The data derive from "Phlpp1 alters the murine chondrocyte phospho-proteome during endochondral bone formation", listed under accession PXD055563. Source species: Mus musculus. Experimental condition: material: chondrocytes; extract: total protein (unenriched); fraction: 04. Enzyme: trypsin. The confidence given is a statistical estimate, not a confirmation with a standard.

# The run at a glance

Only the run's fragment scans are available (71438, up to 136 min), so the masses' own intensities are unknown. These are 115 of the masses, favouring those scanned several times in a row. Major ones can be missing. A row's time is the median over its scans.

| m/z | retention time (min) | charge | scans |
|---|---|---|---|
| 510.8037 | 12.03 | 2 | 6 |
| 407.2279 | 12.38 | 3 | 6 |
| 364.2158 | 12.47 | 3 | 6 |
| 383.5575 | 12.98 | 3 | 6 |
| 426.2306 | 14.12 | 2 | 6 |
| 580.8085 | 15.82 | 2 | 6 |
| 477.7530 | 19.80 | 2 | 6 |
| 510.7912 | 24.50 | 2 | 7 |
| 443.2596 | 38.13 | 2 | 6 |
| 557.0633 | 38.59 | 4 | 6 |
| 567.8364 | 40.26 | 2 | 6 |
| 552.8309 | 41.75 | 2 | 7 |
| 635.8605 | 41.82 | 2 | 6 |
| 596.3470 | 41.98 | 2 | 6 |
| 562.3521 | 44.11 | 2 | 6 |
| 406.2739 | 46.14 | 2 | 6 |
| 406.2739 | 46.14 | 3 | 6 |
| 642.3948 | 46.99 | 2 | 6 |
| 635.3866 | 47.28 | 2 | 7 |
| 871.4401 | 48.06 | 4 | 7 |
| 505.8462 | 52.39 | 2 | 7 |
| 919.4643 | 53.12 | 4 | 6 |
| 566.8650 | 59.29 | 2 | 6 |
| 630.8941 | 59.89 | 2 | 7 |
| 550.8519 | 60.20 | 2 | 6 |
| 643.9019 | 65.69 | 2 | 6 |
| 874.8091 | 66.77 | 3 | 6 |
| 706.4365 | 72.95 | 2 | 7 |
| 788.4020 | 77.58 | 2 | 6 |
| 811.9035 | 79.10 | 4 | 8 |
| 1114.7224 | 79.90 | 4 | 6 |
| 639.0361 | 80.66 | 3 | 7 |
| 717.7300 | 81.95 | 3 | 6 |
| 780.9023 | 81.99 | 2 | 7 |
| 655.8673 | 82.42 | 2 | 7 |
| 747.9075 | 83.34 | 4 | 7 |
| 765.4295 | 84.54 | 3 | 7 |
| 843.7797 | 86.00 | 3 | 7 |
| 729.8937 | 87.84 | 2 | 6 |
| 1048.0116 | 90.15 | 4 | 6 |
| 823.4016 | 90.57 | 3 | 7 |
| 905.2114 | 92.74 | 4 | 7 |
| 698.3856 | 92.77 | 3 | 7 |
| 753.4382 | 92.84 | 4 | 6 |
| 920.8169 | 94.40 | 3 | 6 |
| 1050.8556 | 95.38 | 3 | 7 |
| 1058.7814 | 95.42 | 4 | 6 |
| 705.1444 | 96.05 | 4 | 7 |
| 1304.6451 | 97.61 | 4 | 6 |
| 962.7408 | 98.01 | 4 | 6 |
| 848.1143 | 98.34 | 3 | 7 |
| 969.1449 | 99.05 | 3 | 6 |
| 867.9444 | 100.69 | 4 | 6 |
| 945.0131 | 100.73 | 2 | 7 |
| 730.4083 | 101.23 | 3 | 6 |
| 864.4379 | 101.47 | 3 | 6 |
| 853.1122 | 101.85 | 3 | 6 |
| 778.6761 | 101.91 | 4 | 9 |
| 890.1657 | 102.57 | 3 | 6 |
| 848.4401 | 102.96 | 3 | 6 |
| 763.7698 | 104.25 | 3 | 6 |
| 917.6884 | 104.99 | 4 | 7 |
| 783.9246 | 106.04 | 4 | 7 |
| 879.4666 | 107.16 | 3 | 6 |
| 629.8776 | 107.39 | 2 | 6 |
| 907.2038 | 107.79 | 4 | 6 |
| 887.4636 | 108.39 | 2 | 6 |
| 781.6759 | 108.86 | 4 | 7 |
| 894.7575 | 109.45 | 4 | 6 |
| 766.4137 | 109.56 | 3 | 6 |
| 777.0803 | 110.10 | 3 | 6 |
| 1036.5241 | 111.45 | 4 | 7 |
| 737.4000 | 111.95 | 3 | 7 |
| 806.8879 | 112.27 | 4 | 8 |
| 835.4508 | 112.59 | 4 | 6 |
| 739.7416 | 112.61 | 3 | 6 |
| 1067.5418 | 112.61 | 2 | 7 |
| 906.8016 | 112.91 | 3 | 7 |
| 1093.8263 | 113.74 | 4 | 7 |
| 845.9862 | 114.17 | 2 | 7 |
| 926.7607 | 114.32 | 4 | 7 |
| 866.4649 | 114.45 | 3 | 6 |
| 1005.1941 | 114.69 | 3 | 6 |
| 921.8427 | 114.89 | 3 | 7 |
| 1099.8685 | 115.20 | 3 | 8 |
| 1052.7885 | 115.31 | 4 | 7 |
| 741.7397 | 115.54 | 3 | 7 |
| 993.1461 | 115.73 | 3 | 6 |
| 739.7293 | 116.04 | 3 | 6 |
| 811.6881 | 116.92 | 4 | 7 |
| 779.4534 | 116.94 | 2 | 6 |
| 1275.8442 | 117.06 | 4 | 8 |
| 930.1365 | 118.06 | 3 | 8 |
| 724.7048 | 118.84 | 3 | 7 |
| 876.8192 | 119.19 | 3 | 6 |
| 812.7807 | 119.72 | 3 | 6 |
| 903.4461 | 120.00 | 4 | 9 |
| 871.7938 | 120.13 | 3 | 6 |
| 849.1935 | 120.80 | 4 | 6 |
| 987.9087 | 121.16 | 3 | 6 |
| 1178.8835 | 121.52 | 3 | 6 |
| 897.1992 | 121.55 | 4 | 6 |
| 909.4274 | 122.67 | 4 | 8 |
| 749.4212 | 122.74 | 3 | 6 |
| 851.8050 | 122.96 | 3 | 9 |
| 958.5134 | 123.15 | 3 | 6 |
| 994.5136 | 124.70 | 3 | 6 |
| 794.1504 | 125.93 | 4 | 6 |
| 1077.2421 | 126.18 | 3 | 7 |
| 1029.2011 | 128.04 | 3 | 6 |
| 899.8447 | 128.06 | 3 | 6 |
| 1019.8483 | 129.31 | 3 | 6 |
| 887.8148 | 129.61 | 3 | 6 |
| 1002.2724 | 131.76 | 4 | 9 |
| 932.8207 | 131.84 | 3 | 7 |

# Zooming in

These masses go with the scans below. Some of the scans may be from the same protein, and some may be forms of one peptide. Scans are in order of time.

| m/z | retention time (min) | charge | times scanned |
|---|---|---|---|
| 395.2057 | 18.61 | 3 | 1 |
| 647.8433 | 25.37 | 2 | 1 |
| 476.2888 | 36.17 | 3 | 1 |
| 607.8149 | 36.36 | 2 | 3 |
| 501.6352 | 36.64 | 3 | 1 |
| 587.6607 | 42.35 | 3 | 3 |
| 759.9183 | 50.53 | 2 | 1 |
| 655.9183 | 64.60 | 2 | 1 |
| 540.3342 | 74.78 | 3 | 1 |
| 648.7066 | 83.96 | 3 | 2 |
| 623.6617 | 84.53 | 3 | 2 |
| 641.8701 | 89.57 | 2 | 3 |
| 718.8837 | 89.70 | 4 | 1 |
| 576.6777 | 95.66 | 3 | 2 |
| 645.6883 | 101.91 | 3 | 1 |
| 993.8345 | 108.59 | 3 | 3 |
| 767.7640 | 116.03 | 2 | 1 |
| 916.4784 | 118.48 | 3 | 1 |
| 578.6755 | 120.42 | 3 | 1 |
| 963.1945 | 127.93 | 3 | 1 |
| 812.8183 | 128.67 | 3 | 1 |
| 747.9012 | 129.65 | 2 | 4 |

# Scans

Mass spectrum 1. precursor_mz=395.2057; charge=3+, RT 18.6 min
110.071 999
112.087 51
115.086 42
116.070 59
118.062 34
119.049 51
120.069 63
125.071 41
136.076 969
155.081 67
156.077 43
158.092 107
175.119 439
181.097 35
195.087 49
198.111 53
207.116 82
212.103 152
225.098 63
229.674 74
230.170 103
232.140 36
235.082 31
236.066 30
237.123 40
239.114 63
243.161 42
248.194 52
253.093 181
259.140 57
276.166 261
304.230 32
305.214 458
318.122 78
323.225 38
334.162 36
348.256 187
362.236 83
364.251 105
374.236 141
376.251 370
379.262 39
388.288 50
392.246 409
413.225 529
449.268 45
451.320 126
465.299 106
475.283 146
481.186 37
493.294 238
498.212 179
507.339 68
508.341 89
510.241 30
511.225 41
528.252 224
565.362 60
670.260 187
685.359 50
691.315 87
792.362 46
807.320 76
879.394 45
Peptide: [TMTpro]-STYDHTR (firm, 99%)
Explained peaks: 175.119 = y_1, 276.166 = y_2, 413.225 = y_3, 207.116 = y_3^2+, 528.252 = y_4, 691.315 = y_5, 792.362 = y_6, 392.246 = b_1, 493.294 = b_2, 158.092 = y_1-NH3, 259.140 = y_2-NH3, 198.111 = y_3-H2O^2+, 510.241 = y_4-H2O, 511.225 = y_4-NH3, 475.283 = b_2-H2O, 364.251 = a_1, 465.299 = a_2, 225.098 = int(DH-CO), 239.114 = int(HT), 253.093 = int(DH), 110.071 = H immonium, 112.087 = R-NH3 immonium, 136.076 = Y immonium, 305.214 = whole tag

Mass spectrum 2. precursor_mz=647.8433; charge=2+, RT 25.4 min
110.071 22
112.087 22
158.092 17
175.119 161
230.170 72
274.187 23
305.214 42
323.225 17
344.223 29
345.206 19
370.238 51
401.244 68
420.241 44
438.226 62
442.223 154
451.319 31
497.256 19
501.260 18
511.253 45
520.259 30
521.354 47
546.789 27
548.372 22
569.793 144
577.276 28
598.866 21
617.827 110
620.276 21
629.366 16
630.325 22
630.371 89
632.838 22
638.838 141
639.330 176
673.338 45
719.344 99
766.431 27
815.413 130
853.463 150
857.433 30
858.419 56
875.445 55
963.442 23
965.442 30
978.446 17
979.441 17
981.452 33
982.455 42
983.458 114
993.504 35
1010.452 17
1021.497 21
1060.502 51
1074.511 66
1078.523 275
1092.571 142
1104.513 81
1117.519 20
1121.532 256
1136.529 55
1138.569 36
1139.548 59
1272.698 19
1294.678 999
Peptide: [TMTpro]-DSHGVAQVR + a sodium ion in place of a proton (+21.982 Da) (site open) (good, 90%)
Explained peaks: 175.119 = y_1, 274.187 = y_2, 629.366 = y_6, 766.431 = y_7, 853.463 = y_8, 442.223 = b_1, 1021.497 = b_7, 511.253 = b_7^2+, 158.092 = y_1-NH3, 501.260 = a_2, 993.504 = a_7, 638.838 = precursor-H2O^2+, 639.330 = precursor-NH3^2+, 1294.678 = precursor, 110.071 = H immonium, 112.087 = R-NH3 immonium, 305.214 = whole tag

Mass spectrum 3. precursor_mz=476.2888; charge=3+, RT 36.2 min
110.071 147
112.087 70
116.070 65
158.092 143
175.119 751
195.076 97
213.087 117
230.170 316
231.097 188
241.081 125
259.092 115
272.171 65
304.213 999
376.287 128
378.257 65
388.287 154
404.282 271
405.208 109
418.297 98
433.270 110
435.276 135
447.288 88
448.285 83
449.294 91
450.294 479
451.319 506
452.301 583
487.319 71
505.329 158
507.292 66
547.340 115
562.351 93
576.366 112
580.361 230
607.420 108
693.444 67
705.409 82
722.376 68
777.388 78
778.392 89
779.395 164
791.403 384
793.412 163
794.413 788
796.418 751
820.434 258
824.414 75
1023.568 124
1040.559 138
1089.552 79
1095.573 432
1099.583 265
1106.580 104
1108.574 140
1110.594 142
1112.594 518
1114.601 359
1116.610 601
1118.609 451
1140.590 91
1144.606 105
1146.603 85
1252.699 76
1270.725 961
Peptide: [TMTpro]-VVSDDRK[TMTpro] (fair, 65%); or [TMTpro]-LSAEAAEK[TMTpro] (speculative, 15%)
The fragments do not clearly separate these candidates.
Explained peaks for the first candidate: 451.319 = y_1, 607.420 = y_2, 304.213 = y_2^2+, 1023.568 = y_6, 404.282 = b_1, 705.409 = b_4, 820.434 = b_5, 376.287 = a_1, 112.087 = R-NH3 immonium

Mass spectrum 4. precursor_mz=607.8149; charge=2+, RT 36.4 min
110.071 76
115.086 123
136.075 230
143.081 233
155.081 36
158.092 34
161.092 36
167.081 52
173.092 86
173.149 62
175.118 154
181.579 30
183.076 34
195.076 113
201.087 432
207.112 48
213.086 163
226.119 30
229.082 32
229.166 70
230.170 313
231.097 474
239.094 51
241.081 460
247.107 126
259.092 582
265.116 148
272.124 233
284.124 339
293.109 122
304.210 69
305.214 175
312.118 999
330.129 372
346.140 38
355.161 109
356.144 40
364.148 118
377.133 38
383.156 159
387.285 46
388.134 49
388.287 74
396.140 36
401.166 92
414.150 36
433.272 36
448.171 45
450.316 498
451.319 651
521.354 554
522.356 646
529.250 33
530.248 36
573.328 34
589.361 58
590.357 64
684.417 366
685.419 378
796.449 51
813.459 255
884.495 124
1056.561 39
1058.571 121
Peptide: EEAAEYAK[TMTpro] (firm, 99%)
Explained peaks: 451.319 = y_1, 522.356 = y_2, 685.419 = y_3, 259.092 = b_2, 330.129 = b_3, 401.166 = b_4, 796.449 = y_4-H2O, 241.081 = b_2-H2O, 312.118 = b_3-H2O, 383.156 = b_4-H2O, 231.097 = a_2, 115.086 = int(AA-CO), 143.081 = int(AA), 173.092 = int(EA-CO), 183.076 = int(EA-H2O), 201.087 = int(EA), 272.124 = int(EAA), 346.140 = int(AEY-H2O), 364.148 = int(AEY), 136.075 = Y immonium, 305.214 = whole tag

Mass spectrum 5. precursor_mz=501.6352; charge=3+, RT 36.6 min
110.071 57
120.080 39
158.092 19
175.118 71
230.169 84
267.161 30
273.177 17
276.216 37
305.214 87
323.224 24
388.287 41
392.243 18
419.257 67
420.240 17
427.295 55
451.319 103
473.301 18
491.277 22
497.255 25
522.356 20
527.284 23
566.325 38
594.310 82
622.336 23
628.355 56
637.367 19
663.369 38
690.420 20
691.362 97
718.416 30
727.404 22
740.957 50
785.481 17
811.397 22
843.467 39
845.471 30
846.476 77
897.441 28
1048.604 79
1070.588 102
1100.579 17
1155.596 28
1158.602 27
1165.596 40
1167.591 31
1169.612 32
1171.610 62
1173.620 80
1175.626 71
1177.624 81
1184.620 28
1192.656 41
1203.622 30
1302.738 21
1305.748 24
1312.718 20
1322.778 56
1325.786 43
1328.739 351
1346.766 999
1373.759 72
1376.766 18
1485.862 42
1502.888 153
Peptide: no confident match

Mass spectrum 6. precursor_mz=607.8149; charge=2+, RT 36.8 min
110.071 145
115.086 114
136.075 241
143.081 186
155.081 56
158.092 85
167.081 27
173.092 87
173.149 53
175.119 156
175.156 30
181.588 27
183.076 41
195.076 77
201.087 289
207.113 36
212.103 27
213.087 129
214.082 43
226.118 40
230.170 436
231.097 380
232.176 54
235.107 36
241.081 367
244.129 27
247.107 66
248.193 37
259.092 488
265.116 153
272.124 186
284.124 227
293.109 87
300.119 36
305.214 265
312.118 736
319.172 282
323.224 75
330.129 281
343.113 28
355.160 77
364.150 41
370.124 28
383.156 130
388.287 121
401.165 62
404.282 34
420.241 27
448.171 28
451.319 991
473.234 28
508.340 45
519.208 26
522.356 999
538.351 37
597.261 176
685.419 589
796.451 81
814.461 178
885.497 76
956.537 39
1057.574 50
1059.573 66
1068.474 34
The same precursor as scan 4 and at about the same time. Recurring here: scan 4's b_2, b_3, b_4, y_1, y_2 and y_3.
Peptide: EEAAEYAK[TMTpro] (firm, 99%)
Explained peaks: 451.319 = y_1, 522.356 = y_2, 685.419 = y_3, 814.461 = y_4, 885.497 = y_5, 956.537 = y_6, 259.092 = b_2, 330.129 = b_3, 401.165 = b_4, 796.451 = y_4-H2O, 241.081 = b_2-H2O, 312.118 = b_3-H2O, 383.156 = b_4-H2O, 231.097 = a_2, 115.086 = int(AA-CO), 143.081 = int(AA), 173.092 = int(EA-CO), 183.076 = int(EA-H2O), 201.087 = int(EA), 207.113 = int(YA-CO), 235.107 = int(YA), 272.124 = int(EAA), 364.150 = int(AEY), 136.075 = Y immonium, 305.214 = whole tag

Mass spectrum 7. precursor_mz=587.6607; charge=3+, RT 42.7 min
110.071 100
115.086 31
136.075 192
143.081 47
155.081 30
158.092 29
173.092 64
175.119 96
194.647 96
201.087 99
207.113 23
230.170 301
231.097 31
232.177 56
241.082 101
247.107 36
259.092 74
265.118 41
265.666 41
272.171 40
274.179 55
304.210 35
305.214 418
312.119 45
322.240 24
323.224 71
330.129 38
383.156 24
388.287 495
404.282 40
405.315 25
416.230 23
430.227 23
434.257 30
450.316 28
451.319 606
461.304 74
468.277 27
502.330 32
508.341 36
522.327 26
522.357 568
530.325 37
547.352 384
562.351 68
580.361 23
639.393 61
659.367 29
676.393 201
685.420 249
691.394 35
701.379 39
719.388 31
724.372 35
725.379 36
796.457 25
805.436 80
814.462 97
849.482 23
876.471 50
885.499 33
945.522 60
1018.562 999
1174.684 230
Against scan 4, the neutral mass is about 546.35 Da heavier. The peaks in common include that scan's y_1, y_2 and y_3. Shifted by that mass: scan 4's b_2 to 805.436 (b_4 here), b_3 to 876.471 (b_5 here).
Peptide: NK[TMTpro]EEAAEYAK[TMTpro] (firm, 99%)
Explained peaks: 451.319 = y_1, 522.357 = y_2, 685.420 = y_3, 814.462 = y_4, 885.499 = y_5, 547.352 = b_2, 274.179 = b_2^2+, 676.393 = b_3, 805.436 = b_4, 876.471 = b_5, 796.457 = y_4-H2O, 530.325 = b_2-NH3, 265.666 = b_2-NH3^2+, 659.367 = b_3-NH3, 430.227 = b_5-NH3^2+, 312.119 = int(EEA-H2O), 330.129 = int(EEA), 691.394 = int(K[TMTpro]EE), 136.075 = Y immonium, 305.214 = whole tag

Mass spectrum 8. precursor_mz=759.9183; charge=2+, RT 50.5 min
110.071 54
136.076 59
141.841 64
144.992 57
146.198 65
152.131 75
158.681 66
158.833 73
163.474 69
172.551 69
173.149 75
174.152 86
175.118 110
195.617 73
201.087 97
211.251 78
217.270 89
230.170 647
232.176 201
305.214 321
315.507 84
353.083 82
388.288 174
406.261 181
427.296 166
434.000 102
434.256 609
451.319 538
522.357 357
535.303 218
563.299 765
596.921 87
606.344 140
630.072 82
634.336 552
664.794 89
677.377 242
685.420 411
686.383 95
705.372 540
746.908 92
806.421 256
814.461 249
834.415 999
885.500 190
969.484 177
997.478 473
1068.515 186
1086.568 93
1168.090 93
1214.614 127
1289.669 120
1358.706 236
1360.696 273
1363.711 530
Against scan 4, the neutral mass is about 304.21 Da heavier. Shared peaks include that scan's y_1, y_2 and y_3. Moved by the same mass: that scan's b_2 to 563.299, b_3 to 634.336, b_4 to 705.372.
Peptide: [TMTpro]-EEAAEYAK[TMTpro] (firm, 99%)
Explained peaks: 451.319 = y_1, 522.357 = y_2, 685.420 = y_3, 814.461 = y_4, 885.500 = y_5, 434.256 = b_1, 563.299 = b_2, 634.336 = b_3, 705.372 = b_4, 834.415 = b_5, 997.478 = b_6, 1068.515 = b_7, 406.261 = a_1, 535.303 = a_2, 606.344 = a_3, 677.377 = a_4, 806.421 = a_5, 969.484 = a_6, 201.087 = int(EA), 136.076 = Y immonium, 305.214 = whole tag

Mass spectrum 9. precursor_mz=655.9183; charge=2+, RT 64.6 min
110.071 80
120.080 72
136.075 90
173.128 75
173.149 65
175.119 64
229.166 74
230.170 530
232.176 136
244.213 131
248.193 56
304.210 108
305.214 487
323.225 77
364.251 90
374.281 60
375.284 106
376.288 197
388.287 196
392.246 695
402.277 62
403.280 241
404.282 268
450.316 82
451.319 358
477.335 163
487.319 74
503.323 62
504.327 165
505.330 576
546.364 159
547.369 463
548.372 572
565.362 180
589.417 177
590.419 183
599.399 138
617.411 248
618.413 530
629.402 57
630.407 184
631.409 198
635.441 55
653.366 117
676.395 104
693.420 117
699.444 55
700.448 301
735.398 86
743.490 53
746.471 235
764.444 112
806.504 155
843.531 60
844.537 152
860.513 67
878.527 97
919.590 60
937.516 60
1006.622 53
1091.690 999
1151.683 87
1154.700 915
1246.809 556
Peptide: [TMTpro]-SIGALNK[TMTpro] (fair, 75%)
Explained peaks: 451.319 = y_1, 565.362 = y_2, 806.504 = y_5, 919.590 = y_6, 392.246 = b_1, 505.330 = b_2, 746.471 = b_5, 860.513 = b_6, 487.319 = b_2-H2O, 364.251 = a_1, 477.335 = a_2, 305.214 = whole tag

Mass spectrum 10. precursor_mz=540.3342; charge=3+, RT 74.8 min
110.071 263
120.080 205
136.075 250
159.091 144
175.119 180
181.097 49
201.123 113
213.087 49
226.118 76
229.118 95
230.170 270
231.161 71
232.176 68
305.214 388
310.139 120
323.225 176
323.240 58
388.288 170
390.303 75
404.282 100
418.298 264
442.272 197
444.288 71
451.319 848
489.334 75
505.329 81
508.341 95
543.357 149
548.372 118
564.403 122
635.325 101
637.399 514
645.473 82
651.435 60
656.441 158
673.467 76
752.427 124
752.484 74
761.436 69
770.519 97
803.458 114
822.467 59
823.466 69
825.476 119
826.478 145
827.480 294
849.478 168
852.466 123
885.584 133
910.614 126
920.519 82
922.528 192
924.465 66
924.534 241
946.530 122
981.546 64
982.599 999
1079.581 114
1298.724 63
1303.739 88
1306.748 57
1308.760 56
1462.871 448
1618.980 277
Peptide: [TMTpro]-RVLPPN[Deamidated]WK[TMTpro] (firm, 99%)
Explained peaks: 451.319 = y_1, 637.399 = y_2, 752.427 = y_3, 849.478 = y_4, 946.530 = y_5, 231.161 = b_1^2+, 673.467 = b_3, 770.519 = b_4, 982.599 = b_6, 543.357 = b_2-NH3, 656.441 = b_3-NH3, 645.473 = a_3, 310.139 = int(PPN[Deamidated]), 159.091 = W immonium, 305.214 = whole tag

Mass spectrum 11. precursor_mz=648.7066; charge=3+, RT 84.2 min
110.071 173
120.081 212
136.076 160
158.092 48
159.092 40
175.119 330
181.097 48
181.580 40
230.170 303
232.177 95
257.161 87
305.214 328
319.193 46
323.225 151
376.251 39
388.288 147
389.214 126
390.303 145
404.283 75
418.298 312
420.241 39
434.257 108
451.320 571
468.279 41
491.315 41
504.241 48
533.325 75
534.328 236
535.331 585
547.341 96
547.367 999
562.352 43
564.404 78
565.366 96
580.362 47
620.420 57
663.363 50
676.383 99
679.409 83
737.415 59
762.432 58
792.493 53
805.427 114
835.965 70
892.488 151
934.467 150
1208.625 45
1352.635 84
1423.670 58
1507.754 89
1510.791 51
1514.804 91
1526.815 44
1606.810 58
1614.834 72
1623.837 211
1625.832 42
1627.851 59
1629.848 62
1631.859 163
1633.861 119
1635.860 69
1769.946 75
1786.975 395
Peptide: [TMTpro]-LFNLSK[TMTpro]EDDVR (firm, 99%)
Explained peaks: 175.119 = y_1, 389.214 = y_3, 504.241 = y_4, 1526.815 = y_10, 418.298 = b_1, 565.366 = b_2, 679.409 = b_3, 792.493 = b_4, 835.965 = b_9^2+, 158.092 = y_1-NH3, 257.161 = y_2-NH3, 390.303 = a_1, 120.081 = F immonium, 305.214 = whole tag

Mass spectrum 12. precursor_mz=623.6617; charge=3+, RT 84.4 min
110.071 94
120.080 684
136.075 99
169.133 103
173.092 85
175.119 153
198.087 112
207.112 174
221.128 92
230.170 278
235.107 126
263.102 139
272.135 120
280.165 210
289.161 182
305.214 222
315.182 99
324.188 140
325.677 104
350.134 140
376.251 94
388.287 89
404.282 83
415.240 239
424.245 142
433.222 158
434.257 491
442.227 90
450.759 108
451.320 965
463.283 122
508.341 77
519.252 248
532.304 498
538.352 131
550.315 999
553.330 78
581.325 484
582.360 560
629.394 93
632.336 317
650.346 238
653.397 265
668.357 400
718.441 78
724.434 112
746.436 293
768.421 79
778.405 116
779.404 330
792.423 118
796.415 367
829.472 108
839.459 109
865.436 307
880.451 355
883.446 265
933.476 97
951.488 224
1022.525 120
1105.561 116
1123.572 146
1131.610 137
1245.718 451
Peptide: [TMTpro]-EFSQSFDAAMK[TMTpro] (firm, 99%)
Explained peaks: 451.320 = y_1, 582.360 = y_2, 653.397 = y_3, 724.434 = y_4, 839.459 = y_5, 434.257 = b_1, 581.325 = b_2, 668.357 = b_3, 796.415 = b_4, 883.446 = b_5, 650.346 = b_3-H2O, 778.405 = b_4-H2O, 865.436 = b_5-H2O, 553.330 = a_2, 768.421 = a_4, 207.112 = int(FS-CO), 235.107 = int(FS), 263.102 = int(FD), 350.134 = int(SFD), 120.080 = F immonium, 305.214 = whole tag
Probable second peptide in the scan: [TMTpro]-ASSPVTAATFITENR [z=3] - 175.119 = y_1, 289.161 = y_2, 463.283 = b_2, 519.252 = y_4, 550.315 = b_3, 632.336 = y_5, 746.436 = b_5, 779.404 = y_6, 880.451 = y_7, 951.488 = y_8, 1022.525 = y_9, 1123.572 = y_10

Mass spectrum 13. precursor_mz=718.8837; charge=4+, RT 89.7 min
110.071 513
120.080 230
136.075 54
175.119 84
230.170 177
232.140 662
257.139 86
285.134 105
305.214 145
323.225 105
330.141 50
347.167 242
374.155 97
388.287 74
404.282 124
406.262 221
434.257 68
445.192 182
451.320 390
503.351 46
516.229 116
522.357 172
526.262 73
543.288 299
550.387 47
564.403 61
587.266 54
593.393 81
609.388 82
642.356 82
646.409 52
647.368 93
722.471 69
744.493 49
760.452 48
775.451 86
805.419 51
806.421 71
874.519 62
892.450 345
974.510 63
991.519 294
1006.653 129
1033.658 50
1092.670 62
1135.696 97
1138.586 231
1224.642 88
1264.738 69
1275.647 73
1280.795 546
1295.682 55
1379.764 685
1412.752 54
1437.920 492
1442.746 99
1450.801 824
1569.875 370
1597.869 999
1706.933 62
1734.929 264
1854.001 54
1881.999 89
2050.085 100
Peptide: [TMTpro]-TPAK[TMTpro]EEDAFHFVSYVPVN[Deamidated]GR (firm, 99%)
Explained peaks: 175.119 = y_1, 232.140 = y_2, 347.167 = y_3, 543.288 = y_5, 642.356 = y_6, 805.419 = y_7, 892.450 = y_8, 991.519 = y_9, 1138.586 = y_10, 1275.647 = y_11, 406.262 = b_1, 1006.653 = b_4, 1135.696 = b_5, 1264.738 = b_6, 1379.764 = b_7, 1450.801 = b_8, 1597.869 = b_9, 1734.929 = b_10, 1881.999 = b_11, 330.141 = y_3-NH3, 526.262 = y_5-NH3, 2050.085 = b_13-H2O, 1569.875 = a_9, 1706.933 = a_10, 1854.001 = a_11, 257.139 = int(FH-CO), 285.134 = int(FH), 806.421 = int(K[TMTpro]EED), 974.510 = int(PAK[TMTpro]EED), 110.071 = H immonium, 120.080 = F immonium, 136.075 = Y immonium, 305.214 = whole tag

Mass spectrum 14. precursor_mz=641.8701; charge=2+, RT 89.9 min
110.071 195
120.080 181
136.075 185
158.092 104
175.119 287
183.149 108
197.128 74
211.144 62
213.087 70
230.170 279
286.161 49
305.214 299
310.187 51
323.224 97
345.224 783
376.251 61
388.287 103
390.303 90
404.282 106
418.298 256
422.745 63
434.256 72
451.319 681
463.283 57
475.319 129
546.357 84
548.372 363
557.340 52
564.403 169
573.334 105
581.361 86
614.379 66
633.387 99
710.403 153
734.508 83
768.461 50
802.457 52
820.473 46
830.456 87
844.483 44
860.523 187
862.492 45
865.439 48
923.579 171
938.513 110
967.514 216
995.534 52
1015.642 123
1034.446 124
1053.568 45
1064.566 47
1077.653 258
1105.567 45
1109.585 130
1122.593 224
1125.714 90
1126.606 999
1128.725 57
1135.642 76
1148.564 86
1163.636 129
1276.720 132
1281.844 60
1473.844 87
Peptide: [TMTpro]-LYELDGLR (firm, 99%)
Explained peaks: 175.119 = y_1, 345.224 = y_3, 573.334 = y_5, 865.439 = y_7, 418.298 = b_1, 581.361 = b_2, 710.403 = b_3, 938.513 = b_5, 995.534 = b_6, 158.092 = y_1-NH3, 390.303 = a_1, 136.075 = Y immonium, 305.214 = whole tag

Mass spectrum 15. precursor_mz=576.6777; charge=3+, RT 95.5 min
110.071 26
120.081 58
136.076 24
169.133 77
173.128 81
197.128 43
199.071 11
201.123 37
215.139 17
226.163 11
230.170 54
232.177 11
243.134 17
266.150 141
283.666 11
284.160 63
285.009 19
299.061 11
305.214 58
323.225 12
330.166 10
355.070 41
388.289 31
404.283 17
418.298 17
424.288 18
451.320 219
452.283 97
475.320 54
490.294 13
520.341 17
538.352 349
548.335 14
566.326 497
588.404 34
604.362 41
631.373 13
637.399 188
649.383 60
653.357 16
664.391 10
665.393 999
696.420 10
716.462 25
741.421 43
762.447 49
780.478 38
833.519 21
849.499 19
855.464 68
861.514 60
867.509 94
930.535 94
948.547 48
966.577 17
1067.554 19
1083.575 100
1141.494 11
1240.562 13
Peptide: [TMTpro]-FNVPVSLESK[TMTpro] (firm, 99%)
Explained peaks: 451.320 = y_1, 226.163 = y_1^2+, 538.352 = y_2, 780.478 = y_4, 867.509 = y_5, 966.577 = y_6, 452.283 = b_1, 566.326 = b_2, 665.393 = b_3, 762.447 = b_4, 861.514 = b_5, 948.547 = b_6, 520.341 = y_2-H2O, 649.383 = y_3-H2O, 849.499 = y_5-H2O, 930.535 = b_6-H2O, 424.288 = a_1, 637.399 = a_3, 833.519 = a_5, 169.133 = int(VP-CO), 173.128 = int(SL-CO), 197.128 = int(VP), 201.123 = int(SL), 215.139 = int(LE-CO), 243.134 = int(LE), 266.150 = int(PVS-H2O), 284.160 = int(PVS), 330.166 = int(SLE), 120.081 = F immonium, 305.214 = whole tag

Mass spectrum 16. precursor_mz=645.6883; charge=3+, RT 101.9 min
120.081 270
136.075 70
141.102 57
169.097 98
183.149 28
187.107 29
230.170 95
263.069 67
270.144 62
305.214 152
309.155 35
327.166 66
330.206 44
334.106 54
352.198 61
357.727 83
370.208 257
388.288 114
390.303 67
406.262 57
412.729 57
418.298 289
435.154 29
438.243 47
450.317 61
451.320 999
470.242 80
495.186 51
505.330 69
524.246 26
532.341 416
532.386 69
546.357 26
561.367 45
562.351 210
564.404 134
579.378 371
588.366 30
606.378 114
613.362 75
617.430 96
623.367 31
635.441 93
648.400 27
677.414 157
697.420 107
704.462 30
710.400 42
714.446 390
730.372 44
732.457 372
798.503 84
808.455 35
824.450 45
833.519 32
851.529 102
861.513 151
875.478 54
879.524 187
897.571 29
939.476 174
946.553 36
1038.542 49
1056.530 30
Peptide: [TMTpro]-LNISFPATGC[Trioxidation]QK[TMTpro] (good, 90%)
Explained peaks: 451.320 = y_1, 579.378 = y_2, 730.372 = y_3, 1056.530 = y_7, 418.298 = b_1, 532.341 = b_2, 732.457 = b_4, 879.524 = b_5, 561.367 = y_2-H2O, 562.351 = y_2-NH3, 714.446 = b_4-H2O, 861.513 = b_5-H2O, 390.303 = a_1, 617.430 = a_3, 704.462 = a_4, 851.529 = a_5, 141.102 = int(PA-CO), 169.097 = int(PA), 270.144 = int(PAT), 327.166 = int(PATG), 120.081 = F immonium, 305.214 = whole tag

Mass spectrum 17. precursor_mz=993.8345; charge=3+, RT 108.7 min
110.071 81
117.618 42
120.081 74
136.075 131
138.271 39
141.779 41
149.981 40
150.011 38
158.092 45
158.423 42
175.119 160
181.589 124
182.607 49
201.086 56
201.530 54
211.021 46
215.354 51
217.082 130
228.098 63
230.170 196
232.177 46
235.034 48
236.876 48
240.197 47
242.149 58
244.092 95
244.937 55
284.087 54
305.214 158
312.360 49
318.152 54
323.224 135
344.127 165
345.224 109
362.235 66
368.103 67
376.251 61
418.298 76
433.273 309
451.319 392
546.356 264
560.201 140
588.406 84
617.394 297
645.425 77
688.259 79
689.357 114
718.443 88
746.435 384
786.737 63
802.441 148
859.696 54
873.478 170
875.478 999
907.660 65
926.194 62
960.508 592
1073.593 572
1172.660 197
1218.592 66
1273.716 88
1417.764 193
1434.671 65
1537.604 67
Peptide: [TMTpro]-QLAEEPMDTDQGSTVLSAIQSEVAR (firm, 99%)
Explained peaks: 175.119 = y_1, 345.224 = y_3, 689.357 = y_6, 802.441 = y_7, 873.478 = y_8, 960.508 = y_9, 1073.593 = y_10, 1172.660 = y_11, 1273.716 = y_12, 1417.764 = y_14, 433.273 = b_1, 546.356 = b_2, 617.394 = b_3, 746.435 = b_4, 875.478 = b_5, 1218.592 = b_8, 1434.671 = b_10, 158.092 = y_1-NH3, 718.443 = a_4, 201.086 = int(AE), 217.082 = int(DT), 242.149 = int(IQ), 244.092 = int(DQ), 344.127 = int(PMD), 560.201 = int(PMDTD), 688.259 = int(PMDTDQ), 305.214 = whole tag

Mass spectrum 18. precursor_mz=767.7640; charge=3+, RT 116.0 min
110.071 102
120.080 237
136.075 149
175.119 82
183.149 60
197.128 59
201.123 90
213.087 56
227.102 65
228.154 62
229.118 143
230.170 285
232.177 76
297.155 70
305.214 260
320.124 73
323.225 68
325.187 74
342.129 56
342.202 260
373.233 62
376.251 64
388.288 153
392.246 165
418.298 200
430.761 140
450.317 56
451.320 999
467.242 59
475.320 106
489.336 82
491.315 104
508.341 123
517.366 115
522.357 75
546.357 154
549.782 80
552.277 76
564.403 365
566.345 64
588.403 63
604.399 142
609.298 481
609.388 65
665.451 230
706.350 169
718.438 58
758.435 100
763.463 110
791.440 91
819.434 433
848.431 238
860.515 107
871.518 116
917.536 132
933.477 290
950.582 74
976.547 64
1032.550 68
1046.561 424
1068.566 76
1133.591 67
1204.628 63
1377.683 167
Peptide: [TMTpro]-SC[Carbamidomethyl]GPLNLSAFGDLTIK[TMTpro] (firm, 99%)
Explained peaks: 451.320 = y_1, 564.403 = y_2, 665.451 = y_3, 950.582 = y_6, 392.246 = b_1, 552.277 = b_2, 609.298 = b_3, 706.350 = b_4, 819.434 = b_5, 933.477 = b_6, 1046.561 = b_7, 1133.591 = b_8, 1204.628 = b_9, 791.440 = a_5, 201.123 = int(LS), 229.118 = int(DL), 320.124 = int(FGD), 325.187 = int(PLN), 120.080 = F immonium, 305.214 = whole tag

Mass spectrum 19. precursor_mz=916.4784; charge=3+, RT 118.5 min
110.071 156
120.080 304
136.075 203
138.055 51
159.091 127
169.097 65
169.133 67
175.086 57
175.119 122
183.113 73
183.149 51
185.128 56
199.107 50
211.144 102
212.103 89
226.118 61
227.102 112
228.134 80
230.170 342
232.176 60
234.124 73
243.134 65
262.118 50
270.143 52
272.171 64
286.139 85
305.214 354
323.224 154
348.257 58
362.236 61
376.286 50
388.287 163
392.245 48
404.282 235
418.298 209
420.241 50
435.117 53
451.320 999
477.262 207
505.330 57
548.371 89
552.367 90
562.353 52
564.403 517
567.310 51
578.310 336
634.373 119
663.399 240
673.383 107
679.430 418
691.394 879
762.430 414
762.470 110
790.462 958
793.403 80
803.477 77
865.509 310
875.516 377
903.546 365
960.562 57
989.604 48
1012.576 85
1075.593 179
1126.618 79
Peptide: [TMTpro]-GDTLVLGDM[Oxidation]DGNLNFWDLK[TMTpro] (firm, 99%)
Explained peaks: 451.320 = y_1, 564.403 = y_2, 679.430 = y_3, 865.509 = y_4, 1012.576 = y_5, 1126.618 = y_6, 362.236 = b_1, 477.262 = b_2, 578.310 = b_3, 691.394 = b_4, 790.462 = b_5, 903.546 = b_6, 960.562 = b_7, 1075.593 = b_8, 673.383 = b_4-H2O, 663.399 = a_4, 762.470 = a_5, 228.134 = int(NL), 234.124 = int(NF-CO), 262.118 = int(NF), 286.139 = int(LGD), 435.117 = int(GDM[Oxidation]D), 120.080 = F immonium, 159.091 = W immonium, 305.214 = whole tag

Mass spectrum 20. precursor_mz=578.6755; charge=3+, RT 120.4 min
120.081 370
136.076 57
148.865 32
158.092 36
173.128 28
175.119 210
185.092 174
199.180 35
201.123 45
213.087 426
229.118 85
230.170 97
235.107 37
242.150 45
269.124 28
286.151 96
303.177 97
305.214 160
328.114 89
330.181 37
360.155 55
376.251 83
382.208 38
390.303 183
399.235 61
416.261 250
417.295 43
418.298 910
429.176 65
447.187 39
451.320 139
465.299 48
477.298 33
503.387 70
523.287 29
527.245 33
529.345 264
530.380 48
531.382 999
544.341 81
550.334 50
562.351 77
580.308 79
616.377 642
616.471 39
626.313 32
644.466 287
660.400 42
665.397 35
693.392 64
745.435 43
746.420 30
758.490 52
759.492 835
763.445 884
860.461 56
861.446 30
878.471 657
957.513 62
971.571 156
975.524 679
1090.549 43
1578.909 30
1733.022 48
Peptide: [TMTpro]-LLLDPDFSLLQR (firm, 99%)
Explained peaks: 175.119 = y_1, 303.177 = y_2, 416.261 = y_3, 529.345 = y_4, 616.377 = y_5, 763.445 = y_6, 878.471 = y_7, 975.524 = y_8, 1090.549 = y_9, 418.298 = b_1, 531.382 = b_2, 644.466 = b_3, 759.492 = b_4, 971.571 = b_6, 158.092 = y_1-NH3, 286.151 = y_2-NH3, 399.235 = y_3-NH3, 745.435 = y_6-H2O, 746.420 = y_6-NH3, 860.461 = y_7-H2O, 861.446 = y_7-NH3, 957.513 = y_8-H2O, 390.303 = a_1, 503.387 = a_2, 616.471 = a_3, 173.128 = int(SL-CO), 185.092 = int(DP-CO), 201.123 = int(SL), 213.087 = int(DP), 229.118 = int(LD), 235.107 = int(FS), 242.150 = int(LQ), 328.114 = int(DPD), 360.155 = int(PDF), 447.187 = int(PDFS), 120.081 = F immonium, 305.214 = whole tag

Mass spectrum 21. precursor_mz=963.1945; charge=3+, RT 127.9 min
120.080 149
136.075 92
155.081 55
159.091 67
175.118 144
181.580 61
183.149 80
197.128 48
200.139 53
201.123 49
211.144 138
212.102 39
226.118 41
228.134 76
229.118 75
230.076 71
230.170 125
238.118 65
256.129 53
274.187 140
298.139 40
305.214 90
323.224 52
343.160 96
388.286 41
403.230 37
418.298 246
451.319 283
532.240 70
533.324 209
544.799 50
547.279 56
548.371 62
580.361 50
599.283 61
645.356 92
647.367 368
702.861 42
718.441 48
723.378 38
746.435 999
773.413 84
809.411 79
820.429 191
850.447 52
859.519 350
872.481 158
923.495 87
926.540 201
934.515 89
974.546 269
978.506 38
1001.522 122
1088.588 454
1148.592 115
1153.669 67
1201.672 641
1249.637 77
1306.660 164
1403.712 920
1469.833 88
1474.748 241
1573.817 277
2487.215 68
Peptide: [TMTpro]-IN[Deamidated]NVIDNLIVAPGTFEVQIEEVR (firm, 98%)
Explained peaks: 175.118 = y_1, 274.187 = y_2, 403.230 = y_3, 645.356 = y_5, 773.413 = y_6, 872.481 = y_7, 1001.522 = y_8, 1148.592 = y_9, 1249.637 = y_10, 1306.660 = y_11, 1403.712 = y_12, 1474.748 = y_13, 1573.817 = y_14, 418.298 = b_1, 533.324 = b_2, 647.367 = b_3, 746.435 = b_4, 859.519 = b_5, 974.546 = b_6, 1088.588 = b_7, 1201.672 = b_8, 718.441 = a_4, 155.081 = int(PG), 200.139 = int(NL-CO), 201.123 = int(ID-CO), 226.118 = int(APG), 228.134 = int(NL), 229.118 = int(ID), 230.076 = int(N[Deamidated]N), 238.118 = int(PGT-H2O), 256.129 = int(PGT), 343.160 = int(IDN), 532.240 = int(PGTFE), 120.080 = F immonium, 305.214 = whole tag

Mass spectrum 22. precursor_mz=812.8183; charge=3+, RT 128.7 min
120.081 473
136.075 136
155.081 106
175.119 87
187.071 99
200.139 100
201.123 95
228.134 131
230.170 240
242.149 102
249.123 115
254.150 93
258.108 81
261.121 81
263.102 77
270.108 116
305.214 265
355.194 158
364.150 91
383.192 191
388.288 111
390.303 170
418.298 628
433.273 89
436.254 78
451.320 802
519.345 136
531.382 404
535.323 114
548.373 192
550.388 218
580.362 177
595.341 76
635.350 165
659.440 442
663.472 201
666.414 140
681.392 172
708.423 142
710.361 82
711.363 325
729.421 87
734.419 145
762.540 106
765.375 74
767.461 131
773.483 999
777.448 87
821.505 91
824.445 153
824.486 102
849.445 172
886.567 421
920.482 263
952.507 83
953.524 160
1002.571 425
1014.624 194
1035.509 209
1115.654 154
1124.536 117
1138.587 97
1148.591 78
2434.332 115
Peptide: [TMTpro]-GC[Carbamidomethyl]IVDAN[Deamidated]LSVLNLVIVK[TMTpro] (firm, 99%)
Explained peaks: 451.320 = y_1, 550.388 = y_2, 663.472 = y_3, 762.540 = y_4, 635.350 = b_3, 734.419 = b_4, 849.445 = b_5, 920.482 = b_6, 1035.509 = b_7, 1148.591 = b_8, 305.214 = whole tag

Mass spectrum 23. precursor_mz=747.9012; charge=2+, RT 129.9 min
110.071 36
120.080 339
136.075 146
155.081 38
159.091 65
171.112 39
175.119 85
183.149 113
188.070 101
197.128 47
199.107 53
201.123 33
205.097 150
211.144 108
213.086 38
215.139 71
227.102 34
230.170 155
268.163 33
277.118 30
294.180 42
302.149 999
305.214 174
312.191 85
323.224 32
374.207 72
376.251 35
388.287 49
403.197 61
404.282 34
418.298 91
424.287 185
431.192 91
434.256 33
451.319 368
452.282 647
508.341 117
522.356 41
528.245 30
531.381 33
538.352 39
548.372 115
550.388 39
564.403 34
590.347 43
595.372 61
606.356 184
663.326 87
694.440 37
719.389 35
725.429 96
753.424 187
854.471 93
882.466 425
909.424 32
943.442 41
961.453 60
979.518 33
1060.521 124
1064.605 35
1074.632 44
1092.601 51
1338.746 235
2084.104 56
Peptide: [TMTpro]-FPGFEPLTPW (firm, 99%)
Explained peaks: 205.097 = y_1, 302.149 = y_2, 403.197 = y_3, 452.282 = b_1, 606.356 = b_3, 753.424 = b_4, 882.466 = b_5, 979.518 = b_6, 1092.601 = b_7, 424.287 = a_1, 725.429 = a_4, 854.471 = a_5, 1064.605 = a_7, 155.081 = int(PG), 171.112 = int(TP-CO), 183.149 = int(PL-CO), 197.128 = int(LT-H2O), 199.107 = int(TP), 211.144 = int(PL), 215.139 = int(LT), 227.102 = int(EP), 277.118 = int(FE), 294.180 = int(PLT-H2O), 312.191 = int(PLT), 431.192 = int(PGFE), 528.245 = int(PGFEP), 120.080 = F immonium, 159.091 = W immonium, 305.214 = whole tag

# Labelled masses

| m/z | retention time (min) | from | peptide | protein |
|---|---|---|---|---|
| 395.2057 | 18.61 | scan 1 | [TMTpro]-STYDHTR | Wdr11 |
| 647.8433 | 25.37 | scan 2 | [TMTpro]-DSHGVAQVR, carrying a sodium ion in place of a proton (+21.982 Da) at an undetermined site | Rps13 |
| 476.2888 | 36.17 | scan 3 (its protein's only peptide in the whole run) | [TMTpro]-VVSDDRK[TMTpro] (uncertain) | Or4c29, if the peptide is right (rests on one peptide) |
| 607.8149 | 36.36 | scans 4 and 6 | EEAAEYAK[TMTpro] | Rps6 |
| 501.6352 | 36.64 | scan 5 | unassigned | - |
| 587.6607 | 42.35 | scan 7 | NK[TMTpro]EEAAEYAK[TMTpro] | Rps6 |
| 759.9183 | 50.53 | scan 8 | [TMTpro]-EEAAEYAK[TMTpro] | Rps6 |
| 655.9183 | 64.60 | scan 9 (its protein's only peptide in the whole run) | [TMTpro]-SIGALNK[TMTpro] (uncertain) | Kcnn2 (or a close relative), if the peptide is right (rests on one peptide) |
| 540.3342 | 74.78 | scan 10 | [TMTpro]-RVLPPN[Deamidated]WK[TMTpro] | Rps13 |
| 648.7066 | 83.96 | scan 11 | [TMTpro]-LFNLSK[TMTpro]EDDVR | Rps6 |
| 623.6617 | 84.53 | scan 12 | [TMTpro]-EFSQSFDAAMK[TMTpro] | Uchl5 |
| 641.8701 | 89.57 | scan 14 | [TMTpro]-LYELDGLR | Uchl5 |
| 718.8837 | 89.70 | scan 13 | [TMTpro]-TPAK[TMTpro]EEDAFHFVSYVPVN[Deamidated]GR | Uchl5 |
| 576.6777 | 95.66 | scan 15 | [TMTpro]-FNVPVSLESK[TMTpro] | Sarnp |
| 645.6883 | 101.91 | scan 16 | [TMTpro]-LNISFPATGC[Trioxidation]QK[TMTpro] | Rps6 |
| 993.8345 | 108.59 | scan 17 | [TMTpro]-QLAEEPMDTDQGSTVLSAIQSEVAR | a variant or close relative of Uchl5 |
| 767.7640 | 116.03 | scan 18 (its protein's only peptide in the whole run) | [TMTpro]-SC[Carbamidomethyl]GPLNLSAFGDLTIK[TMTpro] | Mvb12a (rests on one peptide) |
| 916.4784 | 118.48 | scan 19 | [TMTpro]-GDTLVLGDM[Oxidation]DGNLNFWDLK[TMTpro] | Wdr11 |
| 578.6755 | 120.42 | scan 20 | [TMTpro]-LLLDPDFSLLQR | Wdr11 |
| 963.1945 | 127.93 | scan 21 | [TMTpro]-IN[Deamidated]NVIDNLIVAPGTFEVQIEEVR | Ilf2 |
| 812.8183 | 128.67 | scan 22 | [TMTpro]-GC[Carbamidomethyl]IVDAN[Deamidated]LSVLNLVIVK[TMTpro] | Rps6 |
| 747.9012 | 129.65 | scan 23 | [TMTpro]-FPGFEPLTPW | Ilf2 |

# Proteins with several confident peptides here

- Scans 1, 19 and 20: 3 peptides of WD repeat-containing protein 11 (Wdr11, Q8K1X1). These scans cover residues 719-737, 900-911 and 991-997 of its 1223 residues.
- Scans 2 and 10: 2 peptides of Small ribosomal subunit protein uS15 (Rps13, P62301). These scans cover residues 56-64 and 133-140 of its 151 residues.
- Scans 4, 6, 7, 8, 11, 16 and 22: 5 peptides of Small ribosomal subunit protein eS6 (Rps6, P62754). These scans cover residues 3-14, 99-115, 144-154 and 202-211 of its 249 residues.
- Scans 12, 13, 14 and 17: 4 peptides of Ubiquitin carboxyl-terminal hydrolase isozyme L5 (Uchl5, Q9WUP7) or of its close relatives.
- Scans 21 and 23: 2 peptides of Interleukin enhancer-binding factor 2 (Ilf2, Q9CXY6). These scans cover residues 81-103 and 234-243 of its 390 residues.